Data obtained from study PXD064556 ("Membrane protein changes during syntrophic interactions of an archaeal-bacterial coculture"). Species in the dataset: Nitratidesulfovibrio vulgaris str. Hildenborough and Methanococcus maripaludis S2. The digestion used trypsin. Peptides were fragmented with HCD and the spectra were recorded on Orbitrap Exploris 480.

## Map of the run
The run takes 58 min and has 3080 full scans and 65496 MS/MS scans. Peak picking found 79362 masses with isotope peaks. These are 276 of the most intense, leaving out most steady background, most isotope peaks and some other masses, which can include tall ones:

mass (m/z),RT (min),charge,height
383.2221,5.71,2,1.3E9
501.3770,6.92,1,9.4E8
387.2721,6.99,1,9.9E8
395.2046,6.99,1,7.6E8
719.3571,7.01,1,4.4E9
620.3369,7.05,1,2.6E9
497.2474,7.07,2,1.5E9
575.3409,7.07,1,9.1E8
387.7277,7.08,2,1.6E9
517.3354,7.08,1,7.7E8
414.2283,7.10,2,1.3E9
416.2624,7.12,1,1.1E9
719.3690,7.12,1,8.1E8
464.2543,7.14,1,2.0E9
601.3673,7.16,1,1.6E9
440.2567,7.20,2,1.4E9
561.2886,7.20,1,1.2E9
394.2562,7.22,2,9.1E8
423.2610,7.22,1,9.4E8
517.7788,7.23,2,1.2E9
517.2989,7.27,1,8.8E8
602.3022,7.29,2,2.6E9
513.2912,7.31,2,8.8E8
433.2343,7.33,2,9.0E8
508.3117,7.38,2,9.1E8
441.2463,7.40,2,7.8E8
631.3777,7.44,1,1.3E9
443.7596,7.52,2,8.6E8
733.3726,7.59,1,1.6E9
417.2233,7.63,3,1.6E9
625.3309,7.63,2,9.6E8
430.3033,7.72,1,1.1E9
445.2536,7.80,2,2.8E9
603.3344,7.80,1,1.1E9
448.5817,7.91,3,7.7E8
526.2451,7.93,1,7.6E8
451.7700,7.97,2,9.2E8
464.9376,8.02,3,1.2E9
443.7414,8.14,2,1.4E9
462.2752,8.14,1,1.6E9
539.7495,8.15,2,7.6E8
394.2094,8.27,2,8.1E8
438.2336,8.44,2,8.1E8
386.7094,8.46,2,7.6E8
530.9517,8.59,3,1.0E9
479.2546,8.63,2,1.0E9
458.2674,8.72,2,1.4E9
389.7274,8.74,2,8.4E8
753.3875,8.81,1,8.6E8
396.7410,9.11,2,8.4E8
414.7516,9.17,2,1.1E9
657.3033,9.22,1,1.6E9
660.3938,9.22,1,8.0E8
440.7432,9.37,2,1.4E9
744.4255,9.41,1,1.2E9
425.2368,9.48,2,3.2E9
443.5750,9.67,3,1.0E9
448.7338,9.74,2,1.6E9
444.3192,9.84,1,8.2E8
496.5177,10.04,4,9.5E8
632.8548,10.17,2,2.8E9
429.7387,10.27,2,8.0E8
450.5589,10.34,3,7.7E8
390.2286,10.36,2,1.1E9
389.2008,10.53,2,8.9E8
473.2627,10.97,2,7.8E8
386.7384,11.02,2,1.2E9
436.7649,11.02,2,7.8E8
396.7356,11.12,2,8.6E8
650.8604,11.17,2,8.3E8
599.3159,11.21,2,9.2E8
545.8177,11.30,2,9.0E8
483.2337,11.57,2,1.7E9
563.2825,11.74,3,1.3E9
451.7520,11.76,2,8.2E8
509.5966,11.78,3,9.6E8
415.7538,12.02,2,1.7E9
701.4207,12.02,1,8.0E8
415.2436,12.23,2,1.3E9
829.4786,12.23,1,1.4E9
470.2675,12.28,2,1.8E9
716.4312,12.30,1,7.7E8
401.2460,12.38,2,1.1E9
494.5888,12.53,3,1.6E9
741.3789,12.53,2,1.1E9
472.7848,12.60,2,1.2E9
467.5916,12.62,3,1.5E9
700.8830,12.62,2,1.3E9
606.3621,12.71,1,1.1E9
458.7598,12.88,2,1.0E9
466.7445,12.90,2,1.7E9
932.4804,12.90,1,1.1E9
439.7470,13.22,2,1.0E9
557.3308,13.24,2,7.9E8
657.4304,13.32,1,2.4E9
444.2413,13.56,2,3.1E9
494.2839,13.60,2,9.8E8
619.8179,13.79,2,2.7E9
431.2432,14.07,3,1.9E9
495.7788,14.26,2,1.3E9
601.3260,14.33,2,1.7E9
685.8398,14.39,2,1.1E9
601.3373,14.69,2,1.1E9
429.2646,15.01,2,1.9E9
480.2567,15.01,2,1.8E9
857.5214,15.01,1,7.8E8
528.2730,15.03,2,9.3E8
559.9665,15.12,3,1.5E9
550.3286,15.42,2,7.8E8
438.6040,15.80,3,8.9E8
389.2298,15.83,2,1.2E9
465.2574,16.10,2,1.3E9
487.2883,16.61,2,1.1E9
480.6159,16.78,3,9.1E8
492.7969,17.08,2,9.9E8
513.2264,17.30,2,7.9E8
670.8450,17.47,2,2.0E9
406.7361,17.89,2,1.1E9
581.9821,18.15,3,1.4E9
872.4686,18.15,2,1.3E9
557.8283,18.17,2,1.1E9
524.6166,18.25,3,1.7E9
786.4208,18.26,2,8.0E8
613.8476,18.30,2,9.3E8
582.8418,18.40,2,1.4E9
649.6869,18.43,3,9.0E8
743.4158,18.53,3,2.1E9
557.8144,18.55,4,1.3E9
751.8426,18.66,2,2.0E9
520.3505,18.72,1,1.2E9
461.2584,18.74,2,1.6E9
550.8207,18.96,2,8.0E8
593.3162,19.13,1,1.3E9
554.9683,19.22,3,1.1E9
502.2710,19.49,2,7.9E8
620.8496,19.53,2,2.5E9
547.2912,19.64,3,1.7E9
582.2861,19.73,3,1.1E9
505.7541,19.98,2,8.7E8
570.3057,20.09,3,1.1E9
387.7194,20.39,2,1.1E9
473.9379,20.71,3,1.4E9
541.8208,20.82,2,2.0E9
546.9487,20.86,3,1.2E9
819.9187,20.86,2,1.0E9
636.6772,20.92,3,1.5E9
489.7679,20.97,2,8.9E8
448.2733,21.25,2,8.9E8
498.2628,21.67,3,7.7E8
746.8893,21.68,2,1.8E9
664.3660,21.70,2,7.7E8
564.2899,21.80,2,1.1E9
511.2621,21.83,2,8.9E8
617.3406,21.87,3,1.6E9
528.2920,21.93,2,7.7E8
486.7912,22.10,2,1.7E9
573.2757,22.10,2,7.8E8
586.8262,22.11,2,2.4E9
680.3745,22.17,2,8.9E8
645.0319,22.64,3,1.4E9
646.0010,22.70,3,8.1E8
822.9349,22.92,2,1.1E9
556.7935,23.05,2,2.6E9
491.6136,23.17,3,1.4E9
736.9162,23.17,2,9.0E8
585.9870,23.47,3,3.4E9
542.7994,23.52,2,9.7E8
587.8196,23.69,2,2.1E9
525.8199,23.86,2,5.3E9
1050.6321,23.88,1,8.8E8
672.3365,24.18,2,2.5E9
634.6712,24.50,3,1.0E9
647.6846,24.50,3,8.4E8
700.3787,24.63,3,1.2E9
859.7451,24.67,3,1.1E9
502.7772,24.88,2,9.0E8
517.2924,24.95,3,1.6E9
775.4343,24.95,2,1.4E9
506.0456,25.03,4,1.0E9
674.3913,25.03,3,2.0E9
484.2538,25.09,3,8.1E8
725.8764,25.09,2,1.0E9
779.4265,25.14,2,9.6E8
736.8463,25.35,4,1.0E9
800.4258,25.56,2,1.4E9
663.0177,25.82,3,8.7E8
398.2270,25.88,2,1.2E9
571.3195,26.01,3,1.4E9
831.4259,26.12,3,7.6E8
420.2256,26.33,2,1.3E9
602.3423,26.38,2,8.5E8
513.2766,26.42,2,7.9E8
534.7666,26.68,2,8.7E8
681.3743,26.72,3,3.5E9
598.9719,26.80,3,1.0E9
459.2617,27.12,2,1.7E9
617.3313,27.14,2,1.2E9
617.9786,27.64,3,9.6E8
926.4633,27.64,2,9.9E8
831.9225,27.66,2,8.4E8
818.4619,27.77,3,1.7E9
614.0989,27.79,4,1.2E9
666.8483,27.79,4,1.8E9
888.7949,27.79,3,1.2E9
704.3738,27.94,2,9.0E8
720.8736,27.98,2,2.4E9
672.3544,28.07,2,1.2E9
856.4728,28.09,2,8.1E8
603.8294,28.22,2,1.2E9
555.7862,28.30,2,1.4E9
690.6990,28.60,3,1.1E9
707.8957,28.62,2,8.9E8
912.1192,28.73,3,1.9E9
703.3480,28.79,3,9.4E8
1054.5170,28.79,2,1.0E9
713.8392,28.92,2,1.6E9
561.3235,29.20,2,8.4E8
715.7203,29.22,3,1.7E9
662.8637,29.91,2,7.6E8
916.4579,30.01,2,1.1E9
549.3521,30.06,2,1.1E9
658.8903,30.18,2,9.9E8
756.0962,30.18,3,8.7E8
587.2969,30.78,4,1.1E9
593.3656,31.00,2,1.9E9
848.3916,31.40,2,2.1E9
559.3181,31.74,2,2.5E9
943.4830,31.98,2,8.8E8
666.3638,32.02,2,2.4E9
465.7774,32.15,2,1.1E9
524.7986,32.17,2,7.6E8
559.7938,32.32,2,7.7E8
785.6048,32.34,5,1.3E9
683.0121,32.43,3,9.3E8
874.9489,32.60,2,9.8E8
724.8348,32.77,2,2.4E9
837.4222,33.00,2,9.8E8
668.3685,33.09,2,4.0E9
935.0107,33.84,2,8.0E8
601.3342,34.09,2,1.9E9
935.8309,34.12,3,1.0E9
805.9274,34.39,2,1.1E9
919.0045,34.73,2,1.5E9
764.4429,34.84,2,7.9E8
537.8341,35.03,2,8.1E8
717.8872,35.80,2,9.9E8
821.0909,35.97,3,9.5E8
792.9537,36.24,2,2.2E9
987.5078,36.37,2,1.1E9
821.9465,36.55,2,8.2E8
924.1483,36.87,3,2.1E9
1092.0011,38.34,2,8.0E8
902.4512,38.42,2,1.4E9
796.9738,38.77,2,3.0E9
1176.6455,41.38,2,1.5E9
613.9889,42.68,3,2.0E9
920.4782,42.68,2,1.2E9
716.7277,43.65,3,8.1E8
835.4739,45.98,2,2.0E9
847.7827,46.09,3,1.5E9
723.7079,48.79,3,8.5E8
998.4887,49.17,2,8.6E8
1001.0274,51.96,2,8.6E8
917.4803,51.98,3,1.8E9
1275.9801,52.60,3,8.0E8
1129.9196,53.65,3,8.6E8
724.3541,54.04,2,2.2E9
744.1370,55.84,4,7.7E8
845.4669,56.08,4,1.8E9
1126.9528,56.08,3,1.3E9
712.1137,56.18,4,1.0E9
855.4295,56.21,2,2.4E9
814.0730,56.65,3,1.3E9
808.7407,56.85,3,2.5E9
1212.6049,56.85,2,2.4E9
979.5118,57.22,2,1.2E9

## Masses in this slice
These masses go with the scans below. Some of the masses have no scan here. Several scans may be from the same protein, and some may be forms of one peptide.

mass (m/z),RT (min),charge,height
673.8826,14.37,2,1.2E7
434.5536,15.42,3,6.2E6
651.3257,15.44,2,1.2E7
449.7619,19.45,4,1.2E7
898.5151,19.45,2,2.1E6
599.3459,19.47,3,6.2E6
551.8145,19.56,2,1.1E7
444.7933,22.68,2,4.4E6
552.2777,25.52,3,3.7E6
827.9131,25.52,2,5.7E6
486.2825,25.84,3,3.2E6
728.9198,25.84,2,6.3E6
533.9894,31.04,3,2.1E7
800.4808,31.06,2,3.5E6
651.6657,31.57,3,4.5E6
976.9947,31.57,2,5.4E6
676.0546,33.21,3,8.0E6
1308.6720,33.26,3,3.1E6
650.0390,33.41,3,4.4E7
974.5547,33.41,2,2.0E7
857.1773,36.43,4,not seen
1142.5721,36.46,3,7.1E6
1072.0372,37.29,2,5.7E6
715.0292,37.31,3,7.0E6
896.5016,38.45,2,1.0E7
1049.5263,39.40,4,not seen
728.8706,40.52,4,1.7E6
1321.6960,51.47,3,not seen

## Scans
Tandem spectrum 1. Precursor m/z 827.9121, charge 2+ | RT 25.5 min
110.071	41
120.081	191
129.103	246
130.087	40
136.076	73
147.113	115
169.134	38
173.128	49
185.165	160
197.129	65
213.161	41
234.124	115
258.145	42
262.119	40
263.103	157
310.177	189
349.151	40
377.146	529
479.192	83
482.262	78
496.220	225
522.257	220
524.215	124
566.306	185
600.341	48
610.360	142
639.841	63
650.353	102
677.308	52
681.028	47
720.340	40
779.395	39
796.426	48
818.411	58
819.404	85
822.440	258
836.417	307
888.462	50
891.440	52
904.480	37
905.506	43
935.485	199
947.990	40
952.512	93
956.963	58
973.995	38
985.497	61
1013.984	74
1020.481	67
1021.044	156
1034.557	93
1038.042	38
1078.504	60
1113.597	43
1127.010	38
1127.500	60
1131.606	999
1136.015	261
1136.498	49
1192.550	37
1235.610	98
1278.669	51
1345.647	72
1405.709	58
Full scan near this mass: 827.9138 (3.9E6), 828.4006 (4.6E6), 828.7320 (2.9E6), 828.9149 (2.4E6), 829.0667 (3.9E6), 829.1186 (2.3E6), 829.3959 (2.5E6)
Proposed sequence: FDNFPVVGEKPDYK
ID confidence: 0.99
From: Ribonuclease J (rnj, Q6M173)
Identified fragments: 120.081 Imm-F, 129.103 y1-H2O, 130.087 y1-NH3, 136.076 Imm-Y, 147.113 y1, 169.134 PV-CO internal, 197.129 PV internal, 234.124 NF-CO internal, 258.145 EK internal, 262.119 NF internal, 263.103 b2, 310.177 y2, 349.151 a3, 377.146 b3, 482.262 PVVGE internal, 496.220 a4, 522.257 y4, 524.215 b4, 566.306 y10 2+, 610.360 PVVGEK internal, 639.841 y11 2+, 650.353 y5, 720.340 b6, 779.395 y6, 818.411 y7-H2O, 819.404 b7, 836.417 y7, 935.485 y8, 1034.557 y9, 1113.597 y10-H2O, 1131.606 y10, 1278.669 y11, 1345.647 b12

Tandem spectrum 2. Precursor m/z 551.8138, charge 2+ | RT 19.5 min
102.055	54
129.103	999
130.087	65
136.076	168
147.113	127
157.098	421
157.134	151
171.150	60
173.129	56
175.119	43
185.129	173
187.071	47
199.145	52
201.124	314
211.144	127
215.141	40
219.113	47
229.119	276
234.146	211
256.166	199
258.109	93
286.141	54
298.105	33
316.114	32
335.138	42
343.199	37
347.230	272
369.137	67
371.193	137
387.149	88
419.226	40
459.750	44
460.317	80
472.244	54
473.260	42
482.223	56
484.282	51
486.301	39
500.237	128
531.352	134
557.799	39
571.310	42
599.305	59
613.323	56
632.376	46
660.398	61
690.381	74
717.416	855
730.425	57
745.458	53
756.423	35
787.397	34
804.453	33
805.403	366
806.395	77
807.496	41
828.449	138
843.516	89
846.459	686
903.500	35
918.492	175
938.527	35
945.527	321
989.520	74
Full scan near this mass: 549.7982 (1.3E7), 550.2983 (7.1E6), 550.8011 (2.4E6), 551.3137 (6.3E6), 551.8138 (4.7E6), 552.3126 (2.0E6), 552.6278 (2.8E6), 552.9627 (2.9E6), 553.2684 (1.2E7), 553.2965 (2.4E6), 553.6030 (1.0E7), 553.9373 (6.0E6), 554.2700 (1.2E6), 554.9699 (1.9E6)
Proposed sequence: GVVEGEAIISK via the M+1 peak
ID confidence: 0.90
From: Phosphomevalonate dehydratase small subunit (MMP0902, Q6LYT5)
Identified fragments: 102.055 Imm-E, 129.103 a2, 130.087 y1-NH3, 147.113 y1, 157.098 b2, 157.134 AI-CO internal, 171.150 VV-CO internal, 173.129 IS-CO internal, 185.129 AI internal, 187.071 EG internal, 199.145 VV internal, 201.124 IS internal, 229.119 VE internal, 234.146 y2, 256.166 b3, 258.109 GEA internal, 286.141 VEG internal, 298.105 EGE-H2O internal, 316.114 EGE internal, 347.230 y3, 371.193 GEAI internal, 387.149 EGEA internal, 460.317 y4, 531.352 y5, 660.398 y6, 717.416 y7, 828.449 y8-H2O, 846.459 y8, 945.527 y9

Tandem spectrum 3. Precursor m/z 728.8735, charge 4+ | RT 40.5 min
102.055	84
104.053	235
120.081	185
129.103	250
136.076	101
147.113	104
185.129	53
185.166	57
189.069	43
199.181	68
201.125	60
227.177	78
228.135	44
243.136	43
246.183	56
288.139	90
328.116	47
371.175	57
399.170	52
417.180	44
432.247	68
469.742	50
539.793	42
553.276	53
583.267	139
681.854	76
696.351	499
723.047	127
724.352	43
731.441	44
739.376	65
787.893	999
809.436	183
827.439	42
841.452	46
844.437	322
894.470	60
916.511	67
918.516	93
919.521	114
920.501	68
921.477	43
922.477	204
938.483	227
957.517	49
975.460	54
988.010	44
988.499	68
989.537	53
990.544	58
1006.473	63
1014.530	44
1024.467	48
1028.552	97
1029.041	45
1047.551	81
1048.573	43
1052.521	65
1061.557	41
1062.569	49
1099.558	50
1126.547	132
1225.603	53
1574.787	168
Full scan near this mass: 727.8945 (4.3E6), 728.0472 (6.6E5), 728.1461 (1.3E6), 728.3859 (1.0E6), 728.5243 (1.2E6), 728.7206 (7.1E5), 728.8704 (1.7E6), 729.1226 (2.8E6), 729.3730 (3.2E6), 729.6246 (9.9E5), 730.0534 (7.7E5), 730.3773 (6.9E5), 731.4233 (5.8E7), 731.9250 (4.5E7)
Proposed sequence: MHSLNLIEMGVIPDDTVMKNIEGEVK
ID confidence: 0.99
From: Ribonuclease J (rnj, Q6M173)
Identified fragments: 102.055 Imm-E, 104.053 Imm-M, 129.103 y1-H2O, 147.113 y1, 189.069 MG internal, 199.181 LI-CO internal, 201.125 SL internal, 227.177 LI internal, 228.135 LN internal, 243.136 IE internal, 246.183 y2, 288.139 MGV internal, 328.116 PDD internal, 417.180 EMGV internal, 432.247 y4, 469.742 b8 2+, 583.267 b5, 681.854 y12 2+, 696.351 b6, 739.376 y13 2+, 787.893 y14 2+, 809.436 b7, 844.437 y15 2+, 916.511 y8, 922.477 y17 2+, 938.483 b8, 988.010 y18 2+, 1047.551 y9, 1052.521 y19 2+, 1126.547 b10, 1225.603 b11, 1574.787 y14

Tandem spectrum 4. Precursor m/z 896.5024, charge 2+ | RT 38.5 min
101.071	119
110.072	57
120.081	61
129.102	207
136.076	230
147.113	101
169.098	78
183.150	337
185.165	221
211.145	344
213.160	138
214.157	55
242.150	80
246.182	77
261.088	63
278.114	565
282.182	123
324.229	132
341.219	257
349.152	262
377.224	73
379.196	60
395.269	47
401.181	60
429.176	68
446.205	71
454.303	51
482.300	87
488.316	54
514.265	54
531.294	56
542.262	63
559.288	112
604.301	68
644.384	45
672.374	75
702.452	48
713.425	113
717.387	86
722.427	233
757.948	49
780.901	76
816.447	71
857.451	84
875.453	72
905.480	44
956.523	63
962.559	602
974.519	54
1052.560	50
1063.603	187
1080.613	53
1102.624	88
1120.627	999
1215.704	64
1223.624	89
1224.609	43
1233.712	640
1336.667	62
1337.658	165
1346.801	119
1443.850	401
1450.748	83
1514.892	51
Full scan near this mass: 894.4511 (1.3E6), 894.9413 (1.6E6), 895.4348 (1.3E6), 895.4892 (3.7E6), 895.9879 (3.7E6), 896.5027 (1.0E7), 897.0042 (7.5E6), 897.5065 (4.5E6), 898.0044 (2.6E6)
Proposed sequence: YNAPIIGTPYTLELVK
ID confidence: 0.99
From: Ribonuclease J (rnj, Q6M173)
Identified fragments: 129.102 y1-H2O, 136.076 Imm-Y, 147.113 y1, 169.098 AP internal, 183.150 PI-CO internal, 211.145 PI internal, 246.182 y2, 261.088 b2-NH3, 278.114 b2, 282.182 API internal, 324.229 PII internal, 349.152 b3, 395.269 APII internal, 429.176 b4-NH3, 446.205 b4, 482.300 PIIGT internal, 531.294 a5, 542.262 b5-NH3, 559.288 b5, 604.301 PYTLE internal, 672.374 b6, 713.425 y13-H2O 2+, 717.387 PYTLEL internal, 722.427 y13 2+, 757.948 y14 2+, 962.559 y8, 1063.603 y9, 1102.624 y10-H2O, 1120.627 y10, 1215.704 y11-H2O, 1233.712 y11, 1346.801 y12, 1443.850 y13, 1514.892 y14
Further peaks fit a co-eluting peptide: VIQINGNFDEALVMVK, charge 2, m/z 895.48; its peaks: 213.160 b2, 341.219 b3, 377.224 y3, 454.303 b4, 1336.667 y12

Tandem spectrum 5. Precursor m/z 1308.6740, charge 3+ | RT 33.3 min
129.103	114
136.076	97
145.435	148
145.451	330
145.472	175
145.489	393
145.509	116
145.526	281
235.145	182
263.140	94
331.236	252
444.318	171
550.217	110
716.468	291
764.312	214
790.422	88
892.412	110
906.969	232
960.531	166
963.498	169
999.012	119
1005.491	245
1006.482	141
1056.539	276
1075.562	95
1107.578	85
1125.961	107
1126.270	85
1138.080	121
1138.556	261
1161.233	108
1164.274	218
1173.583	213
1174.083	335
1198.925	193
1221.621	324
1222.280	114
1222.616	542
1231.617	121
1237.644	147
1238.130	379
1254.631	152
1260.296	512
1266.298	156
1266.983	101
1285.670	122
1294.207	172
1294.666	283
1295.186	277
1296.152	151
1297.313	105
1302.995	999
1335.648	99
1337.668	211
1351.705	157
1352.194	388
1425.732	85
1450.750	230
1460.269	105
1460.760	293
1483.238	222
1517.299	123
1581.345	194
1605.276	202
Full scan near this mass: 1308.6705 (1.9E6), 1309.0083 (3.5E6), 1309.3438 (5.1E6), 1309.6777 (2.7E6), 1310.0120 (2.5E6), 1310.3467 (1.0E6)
Proposed sequence: not identified

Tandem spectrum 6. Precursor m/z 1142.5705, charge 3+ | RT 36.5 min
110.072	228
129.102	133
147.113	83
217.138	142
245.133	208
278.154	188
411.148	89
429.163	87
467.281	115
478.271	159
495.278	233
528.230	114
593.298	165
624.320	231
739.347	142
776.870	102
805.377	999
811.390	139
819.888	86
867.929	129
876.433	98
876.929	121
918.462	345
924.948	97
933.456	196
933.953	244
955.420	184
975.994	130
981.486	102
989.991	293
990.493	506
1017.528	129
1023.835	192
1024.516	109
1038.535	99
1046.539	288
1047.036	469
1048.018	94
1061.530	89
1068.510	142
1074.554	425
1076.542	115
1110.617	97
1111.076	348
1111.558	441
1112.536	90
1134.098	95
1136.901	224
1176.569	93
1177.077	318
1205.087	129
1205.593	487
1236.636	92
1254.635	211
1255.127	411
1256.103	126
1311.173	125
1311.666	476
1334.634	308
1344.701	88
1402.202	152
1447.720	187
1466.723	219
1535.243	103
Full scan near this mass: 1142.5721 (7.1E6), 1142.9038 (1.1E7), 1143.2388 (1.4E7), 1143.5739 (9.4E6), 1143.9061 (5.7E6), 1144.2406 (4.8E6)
Proposed sequence: IMIHEDTDISKMHSLNLIEMGVIPDDTVMK
ID confidence: 0.99
From: Ribonuclease J (rnj, Q6M173)
Identified fragments: 110.072 Imm-H, 129.102 y1-H2O, 147.113 y1, 217.138 a2, 245.133 b2, 278.154 y2, 429.163 PDDT internal, 467.281 a4, 478.271 y4, 495.278 b4, 528.230 PDDTV internal, 593.298 y5, 624.320 b5, 739.347 b6, 805.377 y7, 819.888 b14 2+, 876.433 b15 2+, 876.929 b15 2+ 13C, 918.462 y8, 933.456 b16 2+, 933.953 b16 2+ 13C, 955.420 b8, 981.486 b17-NH3 2+, 989.991 b17 2+, 990.493 b17 2+ 13C, 1017.528 y9, 1046.539 b18 2+, 1047.036 b18 2+ 13C, 1068.510 b9, 1074.554 y10, 1136.901 parent-NH3 3+, 1176.569 b20 2+, 1205.087 b21 2+, 1205.593 y11, 1254.635 b22 2+, 1255.127 b22 2+ 13C, 1311.173 b23 2+, 1334.634 y12, 1447.720 y13

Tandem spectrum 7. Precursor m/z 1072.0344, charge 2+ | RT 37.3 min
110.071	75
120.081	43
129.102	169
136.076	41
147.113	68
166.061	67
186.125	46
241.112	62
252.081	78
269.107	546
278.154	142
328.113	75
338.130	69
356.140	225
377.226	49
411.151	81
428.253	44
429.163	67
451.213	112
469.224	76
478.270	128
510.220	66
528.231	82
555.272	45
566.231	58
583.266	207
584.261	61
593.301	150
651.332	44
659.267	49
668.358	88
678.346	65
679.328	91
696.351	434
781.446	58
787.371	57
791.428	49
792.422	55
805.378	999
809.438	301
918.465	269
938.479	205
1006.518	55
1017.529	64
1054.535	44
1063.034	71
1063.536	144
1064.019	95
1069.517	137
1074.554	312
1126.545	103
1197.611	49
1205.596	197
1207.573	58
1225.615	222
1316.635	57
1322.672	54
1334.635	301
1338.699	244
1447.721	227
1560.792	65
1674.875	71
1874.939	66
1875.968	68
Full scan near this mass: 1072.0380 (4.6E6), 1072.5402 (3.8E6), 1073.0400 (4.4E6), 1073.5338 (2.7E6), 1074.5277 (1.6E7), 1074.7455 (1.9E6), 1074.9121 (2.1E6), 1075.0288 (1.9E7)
Relative to scan 3, the neutral mass is about 769.41 Da lighter. Recurring here: that scan's b5, b6, b7, b8, b10, b11 and y1. Shifted by that mass: scan 3's y14 to 805.378 (y7 here).
Proposed sequence: MHSLNLIEMGVIPDDTVMK
ID confidence: 0.99
From: Ribonuclease J (rnj, Q6M173)
Identified fragments: 110.071 Imm-H, 129.102 y1-H2O, 147.113 y1, 241.112 a2, 269.107 b2, 278.154 y2, 328.113 PDD internal, 338.130 b3-H2O, 356.140 b3, 377.226 y3, 428.253 SLNL internal, 429.163 PDDT internal, 451.213 b4-H2O, 469.224 b4, 478.270 y4, 528.231 PDDTV internal, 555.272 a5, 583.266 b5, 593.301 y5, 668.358 a6, 678.346 b6-H2O, 679.328 b6-NH3, 696.351 b6, 781.446 a7, 787.371 y7-H2O, 791.428 b7-H2O, 805.378 y7, 809.438 b7, 918.465 y8, 938.479 b8, 1006.518 y18 2+, 1017.529 y9, 1063.034 parent-H2O 2+, 1063.536 parent-NH3 2+, 1069.517 b9, 1074.554 y10, 1126.545 b10, 1197.611 a11, 1205.596 y11, 1225.615 b11, 1316.635 y12-H2O, 1334.635 y12, 1338.699 b12, 1447.721 y13, 1560.792 y14

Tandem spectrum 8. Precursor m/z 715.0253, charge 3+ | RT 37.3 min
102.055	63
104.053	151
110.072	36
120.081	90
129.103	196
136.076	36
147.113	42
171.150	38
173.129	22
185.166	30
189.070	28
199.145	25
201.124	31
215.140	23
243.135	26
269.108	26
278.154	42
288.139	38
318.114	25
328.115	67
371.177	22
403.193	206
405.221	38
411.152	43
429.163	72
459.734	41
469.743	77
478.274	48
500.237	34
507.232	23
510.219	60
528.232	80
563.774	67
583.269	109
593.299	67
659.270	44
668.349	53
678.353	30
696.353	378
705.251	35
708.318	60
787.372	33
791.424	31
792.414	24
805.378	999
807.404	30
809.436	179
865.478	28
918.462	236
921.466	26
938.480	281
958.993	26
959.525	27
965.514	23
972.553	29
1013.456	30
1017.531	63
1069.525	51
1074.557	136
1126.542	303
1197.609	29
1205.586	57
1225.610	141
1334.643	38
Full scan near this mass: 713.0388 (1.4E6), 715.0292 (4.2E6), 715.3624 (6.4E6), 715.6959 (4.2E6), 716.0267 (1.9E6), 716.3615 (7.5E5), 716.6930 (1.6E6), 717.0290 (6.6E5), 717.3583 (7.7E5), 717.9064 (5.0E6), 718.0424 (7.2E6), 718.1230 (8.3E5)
Same neutral mass as scan 7, at another charge and at about the same time. Shared peaks include that scan's y4, y5, y7, y8, y9, y10, y11 and y12.
Proposed sequence: MHSLNLIEMGVIPDDTVMK
ID confidence: 0.99
From: Ribonuclease J (rnj, Q6M173)
Identified fragments: 102.055 Imm-E, 104.053 Imm-M, 110.072 Imm-H, 129.103 y1-H2O, 147.113 y1, 173.129 SL-CO internal, 189.070 MG internal, 201.124 SL internal, 215.140 IE-CO internal, 243.135 IE internal, 269.108 b2, 278.154 y2, 288.139 MGV internal, 318.114 EMG internal, 328.115 PDD internal, 403.193 y7 2+, 405.221 b7 2+, 429.163 PDDT internal, 459.734 y8 2+, 469.743 b8 2+, 478.274 y4, 528.232 PDDTV internal, 563.774 b10 2+, 583.269 b5, 593.299 y5, 659.270 PDDTVM internal, 696.353 b6, 708.318 y6, 787.372 y7-H2O, 791.424 b7-H2O, 792.414 b7-NH3, 805.378 y7, 809.436 b7, 918.462 y8, 938.480 b8, 1017.531 y9, 1069.525 b9, 1074.557 y10, 1126.542 b10, 1197.609 a11, 1205.586 y11, 1225.610 b11, 1334.643 y12

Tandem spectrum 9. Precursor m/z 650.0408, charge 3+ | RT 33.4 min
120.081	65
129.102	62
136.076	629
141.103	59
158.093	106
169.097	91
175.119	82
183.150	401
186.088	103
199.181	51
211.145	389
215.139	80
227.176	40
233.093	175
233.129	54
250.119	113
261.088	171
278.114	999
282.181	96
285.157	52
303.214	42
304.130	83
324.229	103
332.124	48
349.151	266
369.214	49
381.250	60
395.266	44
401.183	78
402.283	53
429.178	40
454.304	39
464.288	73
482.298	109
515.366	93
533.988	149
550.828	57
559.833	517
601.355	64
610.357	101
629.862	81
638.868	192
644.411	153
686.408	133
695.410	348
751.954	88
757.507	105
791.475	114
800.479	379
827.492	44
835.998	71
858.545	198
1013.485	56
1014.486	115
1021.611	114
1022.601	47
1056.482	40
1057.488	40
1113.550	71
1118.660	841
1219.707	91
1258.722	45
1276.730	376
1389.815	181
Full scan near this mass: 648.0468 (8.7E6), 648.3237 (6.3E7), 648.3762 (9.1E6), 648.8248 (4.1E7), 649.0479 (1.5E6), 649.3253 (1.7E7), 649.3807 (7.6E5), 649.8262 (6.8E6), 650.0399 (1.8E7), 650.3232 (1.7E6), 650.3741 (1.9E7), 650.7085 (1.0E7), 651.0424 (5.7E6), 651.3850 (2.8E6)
Against scan 4, the neutral mass is about 156.11 Da heavier. Shared peaks include that scan's b2 and b3. Shifted by that mass: scan 4's y2 to 402.283 (y3 here), y8 to 1118.660 (y9 here), y9 to 1219.707 (y10 here), y10 to 1276.730 (y11 here), y11 to 1389.815 (y12 here).
Proposed sequence: YNAPIIGTPYTLELVKR
ID confidence: 0.99
From: Ribonuclease J (rnj, Q6M173)
Identified fragments: 136.076 Imm-Y, 141.103 AP-CO internal, 158.093 y1-NH3, 169.097 AP internal, 175.119 y1, 183.150 PI-CO internal, 186.088 NA internal, 199.181 II-CO internal, 211.145 PI internal, 215.139 TL internal, 227.176 II internal, 250.119 a2, 261.088 b2-NH3, 278.114 b2, 282.181 API internal, 303.214 y2, 324.229 PII internal, 332.124 b3-NH3, 349.151 b3, 369.214 IGTP internal, 381.250 PIIG internal, 395.266 APII internal, 402.283 y3, 429.178 b4-NH3, 482.298 PIIGT internal, 515.366 y4, 533.988 y14 3+, 550.828 y9-H2O 2+, 559.833 y9 2+, 601.355 y10-H2O 2+, 610.357 y10 2+, 629.862 y11-H2O 2+, 638.868 y11 2+, 644.411 y5, 686.408 y12-H2O 2+, 695.410 y12 2+, 751.954 y13 2+, 791.475 y14-H2O 2+, 800.479 y14 2+, 827.492 y15-NH3 2+, 835.998 y15 2+, 858.545 y7, 1021.611 y8, 1118.660 y9, 1219.707 y10, 1258.722 y11-H2O, 1276.730 y11, 1389.815 y12

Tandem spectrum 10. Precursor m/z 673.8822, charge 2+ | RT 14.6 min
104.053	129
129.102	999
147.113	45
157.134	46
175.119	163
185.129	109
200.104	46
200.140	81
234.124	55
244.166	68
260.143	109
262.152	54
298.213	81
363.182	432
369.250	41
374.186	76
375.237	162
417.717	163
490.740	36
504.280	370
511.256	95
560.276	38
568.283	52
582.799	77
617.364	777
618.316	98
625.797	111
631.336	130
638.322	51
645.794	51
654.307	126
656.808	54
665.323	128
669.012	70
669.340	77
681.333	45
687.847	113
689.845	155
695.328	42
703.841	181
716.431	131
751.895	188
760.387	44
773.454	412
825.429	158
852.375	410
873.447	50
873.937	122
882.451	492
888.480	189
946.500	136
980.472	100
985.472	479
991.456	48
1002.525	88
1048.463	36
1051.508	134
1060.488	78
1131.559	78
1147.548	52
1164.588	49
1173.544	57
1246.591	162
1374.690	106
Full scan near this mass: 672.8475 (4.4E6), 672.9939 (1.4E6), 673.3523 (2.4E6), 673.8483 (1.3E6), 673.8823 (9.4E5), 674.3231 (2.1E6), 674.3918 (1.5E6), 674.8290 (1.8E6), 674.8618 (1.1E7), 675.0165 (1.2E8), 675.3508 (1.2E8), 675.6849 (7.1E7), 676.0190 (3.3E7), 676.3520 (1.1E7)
Proposed sequence: unknown
Part of the spectrum fits: IAIAKPEDYSNK, charge 2, m/z 674.86; its peaks: 147.113 y1, 185.129 b2, 298.213 b3, 369.250 b4, 852.375 y7, 980.472 y8, 1051.508 y9, 1164.588 y10

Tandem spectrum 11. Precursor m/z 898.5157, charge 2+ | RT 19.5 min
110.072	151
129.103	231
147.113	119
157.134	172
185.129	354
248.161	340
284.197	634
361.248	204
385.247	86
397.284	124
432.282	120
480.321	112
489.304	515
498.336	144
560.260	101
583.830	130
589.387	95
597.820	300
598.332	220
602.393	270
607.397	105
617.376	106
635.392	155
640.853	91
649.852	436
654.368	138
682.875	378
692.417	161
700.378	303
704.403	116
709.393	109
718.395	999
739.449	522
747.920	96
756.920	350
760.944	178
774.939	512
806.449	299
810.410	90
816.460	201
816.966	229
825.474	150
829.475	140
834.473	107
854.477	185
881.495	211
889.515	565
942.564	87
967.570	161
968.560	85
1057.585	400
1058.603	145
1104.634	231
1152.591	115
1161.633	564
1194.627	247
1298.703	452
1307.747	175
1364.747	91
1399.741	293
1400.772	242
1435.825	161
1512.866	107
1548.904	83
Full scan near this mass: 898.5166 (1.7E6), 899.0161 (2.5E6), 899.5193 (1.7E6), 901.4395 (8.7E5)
Proposed sequence: AIVLTHGHLDHIGAITK
ID confidence: 0.99
From: Ribonuclease J (rnj, Q6M173)
Identified fragments: 110.072 Imm-H, 129.103 y1-H2O, 147.113 y1, 157.134 a2, 185.129 b2, 248.161 y2, 284.197 b3, 361.248 y3, 397.284 b4, 432.282 y4, 480.321 b5-H2O, 489.304 y5, 498.336 b5, 597.820 b11 2+, 602.393 y6, 607.397 a6, 617.376 b6-H2O, 635.392 b6, 640.853 y12-H2O 2+, 649.852 y12 2+, 654.368 b12 2+, 682.875 b13 2+, 692.417 b7, 700.378 y13 2+, 709.393 b14-H2O 2+, 718.395 b14 2+, 739.449 y7, 747.920 y14-H2O 2+, 756.920 y14 2+, 774.939 b15 2+, 806.449 y15 2+, 816.460 b16-H2O 2+, 816.966 b16-H2O 2+ 13C, 825.474 b16 2+, 829.475 b8, 854.477 y8, 889.515 parent-H2O 2+, 942.564 b9, 967.570 y9, 1057.585 b10, 1104.634 y10, 1161.633 y11, 1194.627 b11, 1298.703 y12, 1307.747 b12, 1364.747 b13, 1399.741 y13

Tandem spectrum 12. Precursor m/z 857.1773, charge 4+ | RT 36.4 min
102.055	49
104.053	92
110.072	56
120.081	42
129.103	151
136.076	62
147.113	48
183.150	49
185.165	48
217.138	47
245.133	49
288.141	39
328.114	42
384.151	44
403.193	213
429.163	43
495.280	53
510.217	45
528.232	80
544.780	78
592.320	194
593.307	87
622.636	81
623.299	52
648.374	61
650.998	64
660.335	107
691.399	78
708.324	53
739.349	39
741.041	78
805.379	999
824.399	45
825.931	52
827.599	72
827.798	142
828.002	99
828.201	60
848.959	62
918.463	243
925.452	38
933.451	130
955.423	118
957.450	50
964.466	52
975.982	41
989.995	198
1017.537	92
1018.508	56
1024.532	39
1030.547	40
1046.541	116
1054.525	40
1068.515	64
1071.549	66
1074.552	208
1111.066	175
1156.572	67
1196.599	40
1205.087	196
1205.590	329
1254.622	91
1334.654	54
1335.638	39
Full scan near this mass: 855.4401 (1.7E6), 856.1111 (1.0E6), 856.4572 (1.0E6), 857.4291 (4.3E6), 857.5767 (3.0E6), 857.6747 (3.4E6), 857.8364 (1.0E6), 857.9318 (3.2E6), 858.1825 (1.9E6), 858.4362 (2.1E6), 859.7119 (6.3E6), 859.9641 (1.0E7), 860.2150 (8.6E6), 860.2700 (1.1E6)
Same neutral mass as scan 6, in a different charge state and at about the same time. Recurring here: that scan's y1, y5, y7, y8, y9, y10, y11 and y12.
Proposed sequence: IMIHEDTDISKMHSLNLIEMGVIPDDTVMK
ID confidence: 0.99
From: Ribonuclease J (rnj, Q6M173)
Identified fragments: 102.055 Imm-E, 104.053 Imm-M, 110.072 Imm-H, 129.103 y1-H2O, 147.113 y1, 217.138 a2, 245.133 b2, 288.141 MGV internal, 328.114 PDD internal, 403.193 y7 2+, 429.163 PDDT internal, 495.280 b4, 528.232 PDDTV internal, 593.307 y5, 622.636 b16 3+, 660.335 b17 3+, 708.324 y6, 739.349 b6, 741.041 b19 3+, 805.379 y7, 918.463 y8, 933.451 b16 2+, 955.423 b8, 989.995 b17 2+, 1017.537 y9, 1046.541 b18 2+, 1068.515 b9, 1074.552 y10, 1111.066 b19 2+, 1205.087 b21 2+, 1205.590 y11, 1254.622 b22 2+, 1334.654 y12

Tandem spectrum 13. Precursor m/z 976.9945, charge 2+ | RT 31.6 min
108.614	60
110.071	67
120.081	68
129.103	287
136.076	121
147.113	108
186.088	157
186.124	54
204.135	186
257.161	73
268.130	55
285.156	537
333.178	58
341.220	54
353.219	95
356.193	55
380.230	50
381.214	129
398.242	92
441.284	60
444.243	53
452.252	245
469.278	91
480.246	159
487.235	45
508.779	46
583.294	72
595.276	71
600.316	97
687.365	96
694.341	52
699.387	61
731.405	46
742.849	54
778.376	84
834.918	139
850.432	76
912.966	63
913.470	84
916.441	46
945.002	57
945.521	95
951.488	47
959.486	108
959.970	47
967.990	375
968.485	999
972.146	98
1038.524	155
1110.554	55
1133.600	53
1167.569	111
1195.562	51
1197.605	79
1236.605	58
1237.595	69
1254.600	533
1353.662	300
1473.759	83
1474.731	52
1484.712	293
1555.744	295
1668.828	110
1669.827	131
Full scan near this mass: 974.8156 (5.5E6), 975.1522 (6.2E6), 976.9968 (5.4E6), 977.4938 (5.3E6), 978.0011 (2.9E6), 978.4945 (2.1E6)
Proposed sequence: QGVIAMVSESTRVDFEGK
ID confidence: 0.99
From: Ribonuclease J (rnj, Q6M173)
Identified fragments: 120.081 Imm-F, 129.103 y1-H2O, 147.113 y1, 186.088 b2, 186.124 y2-H2O, 204.135 y2, 257.161 a3, 268.130 b3-NH3, 285.156 b3, 333.178 y3, 341.220 GVIA internal, 380.230 b4-H2O, 381.214 b4-NH3, 398.242 b4, 441.284 a5, 452.252 b5-NH3, 469.278 b5, 480.246 y4, 583.294 b6-NH3, 595.276 y5, 600.316 b6, 694.341 y6, 699.387 b7, 778.376 y14 2+, 834.918 y15 2+, 912.966 y17 2+, 913.470 y17 2+ 13C, 951.488 y8, 967.990 parent-H2O 2+, 968.485 parent-NH3 2+, 1038.524 y9, 1167.569 y10, 1254.600 y11, 1353.662 y12, 1484.712 y13, 1555.744 y14, 1668.828 y15, 1669.827 y15 13C

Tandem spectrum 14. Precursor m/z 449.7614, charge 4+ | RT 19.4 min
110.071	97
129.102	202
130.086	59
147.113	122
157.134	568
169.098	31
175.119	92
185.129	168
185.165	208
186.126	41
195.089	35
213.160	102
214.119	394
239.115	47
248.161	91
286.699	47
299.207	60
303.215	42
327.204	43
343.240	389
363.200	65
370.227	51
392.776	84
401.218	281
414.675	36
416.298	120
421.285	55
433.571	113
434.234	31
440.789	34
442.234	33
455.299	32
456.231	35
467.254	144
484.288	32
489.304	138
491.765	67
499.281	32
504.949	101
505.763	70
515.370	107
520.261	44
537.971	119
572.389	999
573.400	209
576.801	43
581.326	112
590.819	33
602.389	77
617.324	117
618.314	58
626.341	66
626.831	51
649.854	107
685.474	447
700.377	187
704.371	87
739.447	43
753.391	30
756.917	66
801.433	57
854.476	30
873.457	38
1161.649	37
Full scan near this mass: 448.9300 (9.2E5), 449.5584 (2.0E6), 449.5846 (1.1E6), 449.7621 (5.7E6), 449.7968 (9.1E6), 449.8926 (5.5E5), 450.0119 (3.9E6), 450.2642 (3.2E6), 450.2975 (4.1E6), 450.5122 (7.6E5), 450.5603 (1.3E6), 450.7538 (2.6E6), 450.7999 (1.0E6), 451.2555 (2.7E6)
The same neutral mass as scan 11, in a different charge state and at about the same time. Recurring here: scan 11's y5, y6, y7, y8, y11, y12 2+, y13 2+ and y14 2+.
Proposed sequence: AIVLTHGHLDHIGAITK
ID confidence: 0.99
From: Ribonuclease J (rnj, Q6M173)
Identified fragments: 110.071 Imm-H, 129.102 y1-H2O, 130.086 y1-NH3, 147.113 y1, 157.134 a2, 185.129 b2, 248.161 y2, 370.227 y7 2+, 433.571 y12 3+, 467.254 y13 3+, 484.288 y9 2+, 489.304 y5, 504.949 y14 3+, 537.971 y15 3+, 581.326 y11 2+, 602.389 y6, 649.854 y12 2+, 700.377 y13 2+, 739.447 y7, 756.917 y14 2+, 854.476 y8, 1161.649 y11
Further peaks fit a co-eluting peptide: GGVLGVLKR, charge 2, m/z 449.80; its peaks: 175.119 y1, 214.119 b3, 303.215 y2, 327.204 b4, 416.298 y3, 515.370 y4, 572.389 y5, 685.474 y6

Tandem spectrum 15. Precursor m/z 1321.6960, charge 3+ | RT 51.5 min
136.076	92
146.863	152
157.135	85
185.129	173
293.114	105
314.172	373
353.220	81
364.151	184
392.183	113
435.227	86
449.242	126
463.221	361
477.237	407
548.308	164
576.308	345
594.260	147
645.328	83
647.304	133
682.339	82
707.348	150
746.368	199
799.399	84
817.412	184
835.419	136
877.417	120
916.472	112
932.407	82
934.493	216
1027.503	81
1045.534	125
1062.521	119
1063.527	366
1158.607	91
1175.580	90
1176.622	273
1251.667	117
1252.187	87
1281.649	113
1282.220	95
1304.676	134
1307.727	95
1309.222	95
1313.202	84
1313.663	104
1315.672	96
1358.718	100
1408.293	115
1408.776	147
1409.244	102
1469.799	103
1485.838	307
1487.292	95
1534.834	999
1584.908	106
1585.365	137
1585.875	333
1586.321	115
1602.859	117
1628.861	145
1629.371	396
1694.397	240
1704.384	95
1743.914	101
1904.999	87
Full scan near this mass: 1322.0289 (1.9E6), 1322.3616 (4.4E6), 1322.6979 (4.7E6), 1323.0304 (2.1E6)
Proposed sequence: IAEYVMSTPGVVVDDEVIFEGKVPSVEEIKNELSKL
ID confidence: 0.90
From: Thioredoxin (MMP0203, Q6M0R6)
Identified fragments: 136.076 Imm-Y, 157.135 a2, 185.129 b2, 314.172 b3, 353.220 PGVV internal, 364.151 AEY internal, 392.183 EYV internal, 449.242 a4, 463.221 AEYV internal, 477.237 b4, 548.308 a5, 576.308 b5, 707.348 b6, 877.417 b8-H2O, 1251.667 y22 2+, 1315.672 parent-H2O 3+, 1358.718 y24 2+, 1485.838 y13, 1534.834 y28 2+, 1584.908 y14, 1585.365 y29 2+, 1585.875 y29 2+ 13C, 1628.861 y30 2+, 1629.371 y30 2+ 13C, 1694.397 y31 2+, 1743.914 y32 2+

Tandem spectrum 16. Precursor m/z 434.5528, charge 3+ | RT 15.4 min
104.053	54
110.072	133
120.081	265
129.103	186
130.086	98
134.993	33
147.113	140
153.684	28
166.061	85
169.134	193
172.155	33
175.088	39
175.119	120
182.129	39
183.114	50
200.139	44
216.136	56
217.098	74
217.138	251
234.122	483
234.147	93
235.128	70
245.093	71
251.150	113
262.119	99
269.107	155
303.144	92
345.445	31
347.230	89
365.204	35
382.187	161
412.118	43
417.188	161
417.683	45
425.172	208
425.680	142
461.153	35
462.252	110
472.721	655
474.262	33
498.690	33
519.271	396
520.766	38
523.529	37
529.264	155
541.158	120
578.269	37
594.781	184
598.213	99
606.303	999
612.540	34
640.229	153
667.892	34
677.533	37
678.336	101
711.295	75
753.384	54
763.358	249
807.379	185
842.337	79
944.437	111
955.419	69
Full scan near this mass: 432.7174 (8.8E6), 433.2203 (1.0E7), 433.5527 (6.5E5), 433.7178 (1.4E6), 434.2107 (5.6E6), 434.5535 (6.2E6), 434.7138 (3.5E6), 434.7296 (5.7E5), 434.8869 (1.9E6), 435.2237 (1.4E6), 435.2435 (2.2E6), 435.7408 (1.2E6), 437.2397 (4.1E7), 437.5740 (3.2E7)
Proposed sequence: IMIHEDTDISK
ID confidence: 0.99
From: Ribonuclease J (rnj, Q6M173)
Identified fragments: 104.053 Imm-M, 110.072 Imm-H, 129.103 y1-H2O, 130.086 y1-NH3, 147.113 y1, 216.136 y2-H2O, 217.138 a2, 234.147 y2, 251.150 IH internal, 347.230 y3, 461.153 EDTD internal, 462.252 y4, 472.721 y8 2+, 529.264 y9 2+, 578.269 b10 2+, 594.781 y10 2+, 606.303 b5-H2O, 678.336 y6, 807.379 y7, 944.437 y8, 955.419 b8

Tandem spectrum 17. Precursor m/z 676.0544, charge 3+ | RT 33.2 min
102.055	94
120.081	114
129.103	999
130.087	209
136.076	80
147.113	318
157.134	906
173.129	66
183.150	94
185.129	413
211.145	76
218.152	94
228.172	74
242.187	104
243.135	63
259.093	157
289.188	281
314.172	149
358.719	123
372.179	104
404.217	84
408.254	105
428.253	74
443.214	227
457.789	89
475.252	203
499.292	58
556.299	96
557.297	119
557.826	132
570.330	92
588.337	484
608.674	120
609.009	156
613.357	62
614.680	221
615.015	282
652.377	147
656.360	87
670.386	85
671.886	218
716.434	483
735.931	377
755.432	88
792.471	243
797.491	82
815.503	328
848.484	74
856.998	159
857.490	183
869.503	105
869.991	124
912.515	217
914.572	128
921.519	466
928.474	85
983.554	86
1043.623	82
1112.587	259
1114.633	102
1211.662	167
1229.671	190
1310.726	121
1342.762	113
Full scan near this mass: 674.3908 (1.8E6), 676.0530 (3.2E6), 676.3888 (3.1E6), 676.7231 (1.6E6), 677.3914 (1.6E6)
Proposed sequence: AIEELKIDAEVVKIADAAK
ID confidence: 0.99
From: Thioredoxin (MMP0203, Q6M0R6)
Identified fragments: 102.055 Imm-E, 129.103 y1-H2O, 130.087 y1-NH3, 147.113 y1, 157.134 a2, 185.129 b2, 218.152 y2, 228.172 VK internal, 242.187 LK internal, 243.135 IE internal, 259.093 EE internal, 289.188 y3, 314.172 b3, 358.719 y7 2+, 372.179 IEE internal, 404.217 y4, 408.254 y8 2+, 428.253 KIDA internal, 443.214 b4, 457.789 y9 2+, 475.252 y5, 556.299 b5, 557.826 y11 2+, 570.330 y6-H2O, 588.337 y6, 614.680 y17 3+, 615.015 y17 3+ 13C, 652.377 y18 3+, 670.386 parent-NH3 3+, 671.886 y13 2+, 716.434 y7, 735.931 y14 2+, 792.471 y15 2+, 815.503 y8, 848.484 y16-NH3 2+, 856.998 y16 2+, 912.515 b8, 914.572 y9, 921.519 y17 2+, 983.554 b9, 1043.623 y10, 1112.587 b10, 1211.662 b11, 1229.671 y12, 1310.726 b12, 1342.762 y13

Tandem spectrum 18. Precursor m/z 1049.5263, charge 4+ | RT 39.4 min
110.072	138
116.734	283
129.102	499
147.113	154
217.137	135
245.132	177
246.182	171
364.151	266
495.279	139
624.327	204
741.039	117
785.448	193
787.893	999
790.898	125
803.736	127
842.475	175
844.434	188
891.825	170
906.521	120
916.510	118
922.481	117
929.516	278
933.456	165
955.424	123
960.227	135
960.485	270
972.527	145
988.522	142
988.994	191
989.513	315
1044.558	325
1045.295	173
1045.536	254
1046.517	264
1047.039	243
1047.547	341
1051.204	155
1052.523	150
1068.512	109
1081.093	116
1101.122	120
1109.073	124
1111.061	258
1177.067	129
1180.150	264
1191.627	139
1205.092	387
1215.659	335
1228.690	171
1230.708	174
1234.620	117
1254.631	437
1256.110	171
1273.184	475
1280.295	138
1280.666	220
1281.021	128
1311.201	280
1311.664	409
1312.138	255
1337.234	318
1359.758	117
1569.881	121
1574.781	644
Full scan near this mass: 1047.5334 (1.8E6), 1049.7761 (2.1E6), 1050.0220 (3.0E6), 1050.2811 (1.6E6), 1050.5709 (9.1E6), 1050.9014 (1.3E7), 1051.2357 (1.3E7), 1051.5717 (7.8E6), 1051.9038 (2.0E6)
Relative to scan 6, the neutral mass is about 769.39 Da heavier. Shared peaks include that scan's b5, b8, b9, b16 2+, b18 2+, b21 2+, b22 2+ and y1. Moved by the same mass: that scan's y2 to 1047.547 (y9 here), y7 to 1574.781 (y14 here).
Proposed sequence: IMIHEDTDISKMHSLNLIEMGVIPDDTVMKNIEGEVK
ID confidence: 0.90
From: Ribonuclease J (rnj, Q6M173)
Identified fragments: 110.072 Imm-H, 129.102 y1-H2O, 147.113 y1, 217.137 a2, 245.132 b2, 246.182 y2, 495.279 b4, 624.327 b5, 741.039 b19 3+, 787.893 y14 2+, 803.736 b21 3+, 844.434 y15 2+, 916.510 y8, 922.481 y17 2+, 933.456 b16 2+, 955.424 b8, 960.227 y34 4+, 960.485 y34 4+ 13C, 1046.517 b18 2+, 1047.547 y9, 1052.523 y19 2+, 1068.512 b9, 1109.073 y20 2+, 1111.061 b19 2+, 1205.092 b21 2+, 1254.631 b22 2+, 1574.781 y14

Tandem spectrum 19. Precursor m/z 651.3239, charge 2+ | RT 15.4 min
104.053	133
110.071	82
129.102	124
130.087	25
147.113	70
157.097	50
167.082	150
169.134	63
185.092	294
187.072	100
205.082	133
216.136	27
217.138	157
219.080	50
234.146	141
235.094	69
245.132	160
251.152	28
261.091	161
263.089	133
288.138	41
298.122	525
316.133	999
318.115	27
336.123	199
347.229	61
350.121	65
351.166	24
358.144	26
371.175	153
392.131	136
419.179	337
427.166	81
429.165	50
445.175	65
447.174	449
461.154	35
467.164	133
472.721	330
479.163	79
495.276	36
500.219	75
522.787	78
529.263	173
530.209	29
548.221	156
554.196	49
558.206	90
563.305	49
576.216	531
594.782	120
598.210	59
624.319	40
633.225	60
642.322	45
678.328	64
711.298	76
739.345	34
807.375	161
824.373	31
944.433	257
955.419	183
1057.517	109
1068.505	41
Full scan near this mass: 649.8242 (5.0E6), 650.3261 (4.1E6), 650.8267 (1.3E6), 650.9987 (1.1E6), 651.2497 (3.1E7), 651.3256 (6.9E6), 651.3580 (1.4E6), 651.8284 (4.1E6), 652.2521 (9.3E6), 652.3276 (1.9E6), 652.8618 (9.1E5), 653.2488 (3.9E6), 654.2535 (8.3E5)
Same neutral mass as scan 16, in a different charge state and at about the same time. Shared peaks include that scan's y2, y3, y6, y7, y8, y8 2+, y9 2+ and y10 2+.
Proposed sequence: IMIHEDTDISK
ID confidence: 0.99
From: Ribonuclease J (rnj, Q6M173)
Identified fragments: 104.053 Imm-M, 110.071 Imm-H, 129.102 y1-H2O, 130.087 y1-NH3, 147.113 y1, 216.136 y2-H2O, 217.138 a2, 234.146 y2, 245.132 b2, 347.229 y3, 461.154 EDTD internal, 472.721 y8 2+, 495.276 b4, 529.263 y9 2+, 563.305 y5, 594.782 y10 2+, 624.319 b5, 642.322 parent-H2O 2+, 678.328 y6, 739.345 b6, 807.375 y7, 944.433 y8, 955.419 b8, 1057.517 y9, 1068.505 b9

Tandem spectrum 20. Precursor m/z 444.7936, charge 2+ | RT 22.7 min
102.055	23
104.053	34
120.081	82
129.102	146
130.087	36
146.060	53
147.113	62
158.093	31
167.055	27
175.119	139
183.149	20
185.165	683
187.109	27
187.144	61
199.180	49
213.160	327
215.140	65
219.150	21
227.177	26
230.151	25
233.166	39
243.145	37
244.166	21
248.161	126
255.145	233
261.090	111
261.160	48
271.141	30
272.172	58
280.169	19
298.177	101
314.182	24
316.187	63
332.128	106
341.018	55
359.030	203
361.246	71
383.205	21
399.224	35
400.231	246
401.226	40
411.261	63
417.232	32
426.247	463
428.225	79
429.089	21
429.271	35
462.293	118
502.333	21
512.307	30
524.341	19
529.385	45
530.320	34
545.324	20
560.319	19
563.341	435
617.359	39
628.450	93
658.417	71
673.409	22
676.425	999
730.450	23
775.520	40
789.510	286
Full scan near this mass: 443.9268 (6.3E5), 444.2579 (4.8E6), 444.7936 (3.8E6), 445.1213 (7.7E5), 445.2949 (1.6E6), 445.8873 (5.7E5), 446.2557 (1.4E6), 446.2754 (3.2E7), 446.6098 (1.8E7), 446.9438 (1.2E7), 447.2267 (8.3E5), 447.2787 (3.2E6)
Proposed sequence: VLITTLTK
ID confidence: 0.99
From: UvrABC system protein B (uvrB, Q72BN0, Nitratidesulfovibrio vulgaris)
Identified fragments: 129.102 y1-H2O, 130.087 y1-NH3, 147.113 y1, 185.165 a2, 187.144 IT-CO internal, 199.180 LI-CO internal, 213.160 b2, 215.140 IT internal, 227.177 LI internal, 230.151 y2-H2O, 248.161 y2, 298.177 ITT-H2O internal, 316.187 ITT internal, 361.246 y3, 429.271 LITT internal, 462.293 y4, 563.341 y5, 658.417 y6-H2O, 676.425 y6, 789.510 y7

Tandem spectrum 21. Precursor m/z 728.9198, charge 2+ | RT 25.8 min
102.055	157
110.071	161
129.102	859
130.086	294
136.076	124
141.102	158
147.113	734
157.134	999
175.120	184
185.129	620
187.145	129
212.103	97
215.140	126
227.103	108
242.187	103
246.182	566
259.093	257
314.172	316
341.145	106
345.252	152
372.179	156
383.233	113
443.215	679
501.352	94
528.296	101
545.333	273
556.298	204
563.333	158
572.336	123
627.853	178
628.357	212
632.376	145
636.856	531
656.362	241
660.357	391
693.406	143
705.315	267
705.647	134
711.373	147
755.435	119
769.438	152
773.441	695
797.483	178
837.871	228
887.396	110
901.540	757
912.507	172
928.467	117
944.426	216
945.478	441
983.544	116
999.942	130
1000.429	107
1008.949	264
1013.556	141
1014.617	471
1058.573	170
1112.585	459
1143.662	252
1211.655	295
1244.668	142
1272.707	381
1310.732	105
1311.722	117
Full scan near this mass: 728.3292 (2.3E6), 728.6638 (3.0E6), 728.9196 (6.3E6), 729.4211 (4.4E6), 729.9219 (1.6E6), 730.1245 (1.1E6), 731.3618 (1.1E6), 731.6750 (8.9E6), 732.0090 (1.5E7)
Compared with scan 17, the neutral mass is about 569.32 Da lighter. Shared peaks include that scan's b4, b5, b8, b9, b10, b11, b12 and y1. Moved by the same mass, divided by the ion's charge: scan 17's y8 to 246.182 (y2 here), y9 to 345.252 (y3 here), y12 to 660.357 (y6 here), y13 to 773.441 (y7 here), y16 2+ to 572.336 (y10 2+ here).
Proposed sequence: AIEELKIDAEVVK
ID confidence: 0.99
From: Thioredoxin (MMP0203, Q6M0R6)
Identified fragments: 102.055 Imm-E, 129.102 y1-H2O, 130.086 y1-NH3, 147.113 y1, 157.134 a2, 185.129 b2, 242.187 LK internal, 246.182 y2, 259.093 EE internal, 314.172 b3, 345.252 y3, 372.179 IEE internal, 443.215 b4, 545.333 y5, 556.298 b5, 563.333 y10-H2O 2+, 572.336 y10 2+, 627.853 y11-H2O 2+, 628.357 y11-H2O 2+ 13C, 636.856 y11 2+, 660.357 y6, 693.406 y12 2+, 755.435 y7-H2O, 773.441 y7, 797.483 b7, 901.540 y8, 912.507 b8, 983.544 b9, 1014.617 y9, 1112.585 b10, 1143.662 y10, 1211.655 b11, 1272.707 y11, 1310.732 b12

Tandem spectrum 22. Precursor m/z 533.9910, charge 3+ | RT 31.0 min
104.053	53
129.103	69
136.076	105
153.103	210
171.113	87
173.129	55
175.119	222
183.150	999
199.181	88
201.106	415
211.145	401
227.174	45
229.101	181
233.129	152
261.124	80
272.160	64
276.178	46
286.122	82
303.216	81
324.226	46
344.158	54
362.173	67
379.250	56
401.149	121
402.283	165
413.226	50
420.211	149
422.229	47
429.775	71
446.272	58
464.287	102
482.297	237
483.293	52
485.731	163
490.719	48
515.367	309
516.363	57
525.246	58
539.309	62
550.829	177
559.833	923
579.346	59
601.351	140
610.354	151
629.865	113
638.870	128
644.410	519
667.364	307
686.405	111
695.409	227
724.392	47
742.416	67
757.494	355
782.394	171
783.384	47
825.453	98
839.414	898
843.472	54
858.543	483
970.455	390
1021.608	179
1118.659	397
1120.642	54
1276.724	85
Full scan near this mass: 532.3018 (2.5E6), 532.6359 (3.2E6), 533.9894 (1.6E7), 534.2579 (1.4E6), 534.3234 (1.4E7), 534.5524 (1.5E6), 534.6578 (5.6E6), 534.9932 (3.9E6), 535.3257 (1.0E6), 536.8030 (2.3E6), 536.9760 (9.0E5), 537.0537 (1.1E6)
Relative to scan 9, the neutral mass is about 348.15 Da lighter. Shared peaks include scan 9's y7, y8, y9, y9 2+, y10 2+, y11, y11 2+ and y12 2+.
Proposed sequence: PIIGTPYTLELVKR
ID confidence: 0.99
From: Ribonuclease J (rnj, Q6M173)
Identified fragments: 136.076 Imm-Y, 171.113 IG internal, 175.119 y1, 183.150 a2, 199.181 II-CO internal, 211.145 b2, 227.174 II internal, 233.129 PY-CO internal, 261.124 PY internal, 272.160 IGT internal, 303.216 y2, 324.226 b3, 362.173 TPY internal, 379.250 y6 2+, 402.283 y3, 429.775 y7 2+, 464.287 b5-H2O, 482.297 b5, 515.367 y4, 550.829 y9-H2O 2+, 559.833 y9 2+, 579.346 b6, 601.351 y10-H2O 2+, 610.354 y10 2+, 629.865 y11-H2O 2+, 638.870 y11 2+, 644.410 y5, 686.405 y12-H2O 2+, 695.409 y12 2+, 742.416 b7, 757.494 y6, 825.453 b8-H2O, 858.543 y7, 1021.608 y8, 1118.659 y9, 1276.724 y11

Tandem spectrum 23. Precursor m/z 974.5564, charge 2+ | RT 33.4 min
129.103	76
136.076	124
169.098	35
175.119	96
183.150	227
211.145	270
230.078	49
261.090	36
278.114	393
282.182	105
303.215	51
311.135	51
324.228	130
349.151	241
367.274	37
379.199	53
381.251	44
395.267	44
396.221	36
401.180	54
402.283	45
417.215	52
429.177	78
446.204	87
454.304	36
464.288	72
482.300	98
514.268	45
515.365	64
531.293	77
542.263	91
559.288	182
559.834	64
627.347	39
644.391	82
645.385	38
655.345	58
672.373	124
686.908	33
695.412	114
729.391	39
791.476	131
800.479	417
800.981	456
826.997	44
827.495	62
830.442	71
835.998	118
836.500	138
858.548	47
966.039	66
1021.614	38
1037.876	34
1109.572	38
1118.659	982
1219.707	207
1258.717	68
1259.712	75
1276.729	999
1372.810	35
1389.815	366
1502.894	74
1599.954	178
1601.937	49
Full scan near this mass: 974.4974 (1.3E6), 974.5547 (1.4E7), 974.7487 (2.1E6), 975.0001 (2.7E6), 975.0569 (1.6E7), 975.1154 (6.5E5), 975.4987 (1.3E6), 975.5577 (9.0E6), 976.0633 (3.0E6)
Same neutral mass as scan 9, in a different charge state and at about the same time. Recurring here: that scan's y9, y9 2+, y10, y11, y12, y12 2+, y14 2+ and y15 2+.
Proposed sequence: YNAPIIGTPYTLELVKR
ID confidence: 0.99
From: Ribonuclease J (rnj, Q6M173)
Identified fragments: 136.076 Imm-Y, 169.098 AP internal, 175.119 y1, 183.150 PI-CO internal, 211.145 PI internal, 261.090 b2-NH3, 278.114 b2, 282.182 API internal, 303.215 y2, 324.228 PII internal, 349.151 b3, 381.251 PIIG internal, 395.267 APII internal, 402.283 y3, 429.177 b4-NH3, 446.204 b4, 482.300 PIIGT internal, 515.365 y4, 531.293 a5, 542.263 b5-NH3, 559.288 b5, 559.834 y9 2+, 655.345 b6-NH3, 672.373 b6, 695.412 y12 2+, 729.391 b7, 791.476 y14-H2O 2+, 800.479 y14 2+, 800.981 y14 2+ 13C, 826.997 y15-H2O 2+, 827.495 y15-H2O 2+ 13C, 830.442 b8, 835.998 y15 2+, 836.500 y15 2+ 13C, 858.548 y7, 966.039 parent-NH3 2+, 1021.614 y8, 1118.659 y9, 1219.707 y10, 1258.717 y11-H2O, 1259.712 y11-NH3, 1276.729 y11, 1389.815 y12, 1502.894 y13, 1599.954 y14

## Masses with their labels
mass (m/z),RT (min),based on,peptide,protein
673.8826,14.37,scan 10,unlabelled,-
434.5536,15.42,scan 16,IMIHEDTDISK,rnj
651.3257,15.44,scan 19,IMIHEDTDISK,rnj
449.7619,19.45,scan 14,AIVLTHGHLDHIGAITK,rnj
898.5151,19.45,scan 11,AIVLTHGHLDHIGAITK,rnj
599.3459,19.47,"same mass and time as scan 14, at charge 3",AIVLTHGHLDHIGAITK,rnj
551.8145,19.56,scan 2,GVVEGEAIISK via the M+1 peak,Phosphomevalonate dehydratase small subunit (Q6LYT5)
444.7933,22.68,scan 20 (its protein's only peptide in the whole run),VLITTLTK,uvrB (rests on one peptide)
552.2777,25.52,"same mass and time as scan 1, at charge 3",FDNFPVVGEKPDYK,rnj
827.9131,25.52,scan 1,FDNFPVVGEKPDYK,rnj
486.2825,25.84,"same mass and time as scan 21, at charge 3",AIEELKIDAEVVK,Thioredoxin (Q6M0R6)
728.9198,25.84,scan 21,AIEELKIDAEVVK,Thioredoxin (Q6M0R6)
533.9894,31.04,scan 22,PIIGTPYTLELVKR,rnj
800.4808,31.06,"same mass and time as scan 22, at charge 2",PIIGTPYTLELVKR,rnj
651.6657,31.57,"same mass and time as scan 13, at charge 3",QGVIAMVSESTRVDFEGK,rnj
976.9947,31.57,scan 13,QGVIAMVSESTRVDFEGK,rnj
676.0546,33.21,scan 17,AIEELKIDAEVVKIADAAK,Thioredoxin (Q6M0R6)
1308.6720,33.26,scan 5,unlabelled,-
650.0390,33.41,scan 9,YNAPIIGTPYTLELVKR,rnj
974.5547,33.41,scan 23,YNAPIIGTPYTLELVKR,rnj
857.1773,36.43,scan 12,IMIHEDTDISKMHSLNLIEMGVIPDDTVMK,rnj
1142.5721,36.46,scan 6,IMIHEDTDISKMHSLNLIEMGVIPDDTVMK,rnj
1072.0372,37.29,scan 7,MHSLNLIEMGVIPDDTVMK,rnj
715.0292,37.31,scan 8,MHSLNLIEMGVIPDDTVMK,rnj
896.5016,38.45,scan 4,YNAPIIGTPYTLELVK,rnj
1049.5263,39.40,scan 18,IMIHEDTDISKMHSLNLIEMGVIPDDTVMKNIEGEVK,rnj
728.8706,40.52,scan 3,MHSLNLIEMGVIPDDTVMKNIEGEVK,rnj
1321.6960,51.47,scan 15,IAEYVMSTPGVVVDDEVIFEGKVPSVEEIKNELSKL,Thioredoxin (Q6M0R6)

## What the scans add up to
- Scans 1, 3, 4, 6, 7, 8, 9, 11, 12, 13, 14, 16, 18, 19, 22 and 23: 11 peptides of Ribonuclease J (rnj, Q6M173). These scans cover residues 39-92, 97-113, 176-189 and 197-214 of its 448 residues.
- Scans 15, 17 and 21: 3 peptides of Thioredoxin (MMP0203, Q6M0R6). These scans cover residues 23-77 of its 77 residues.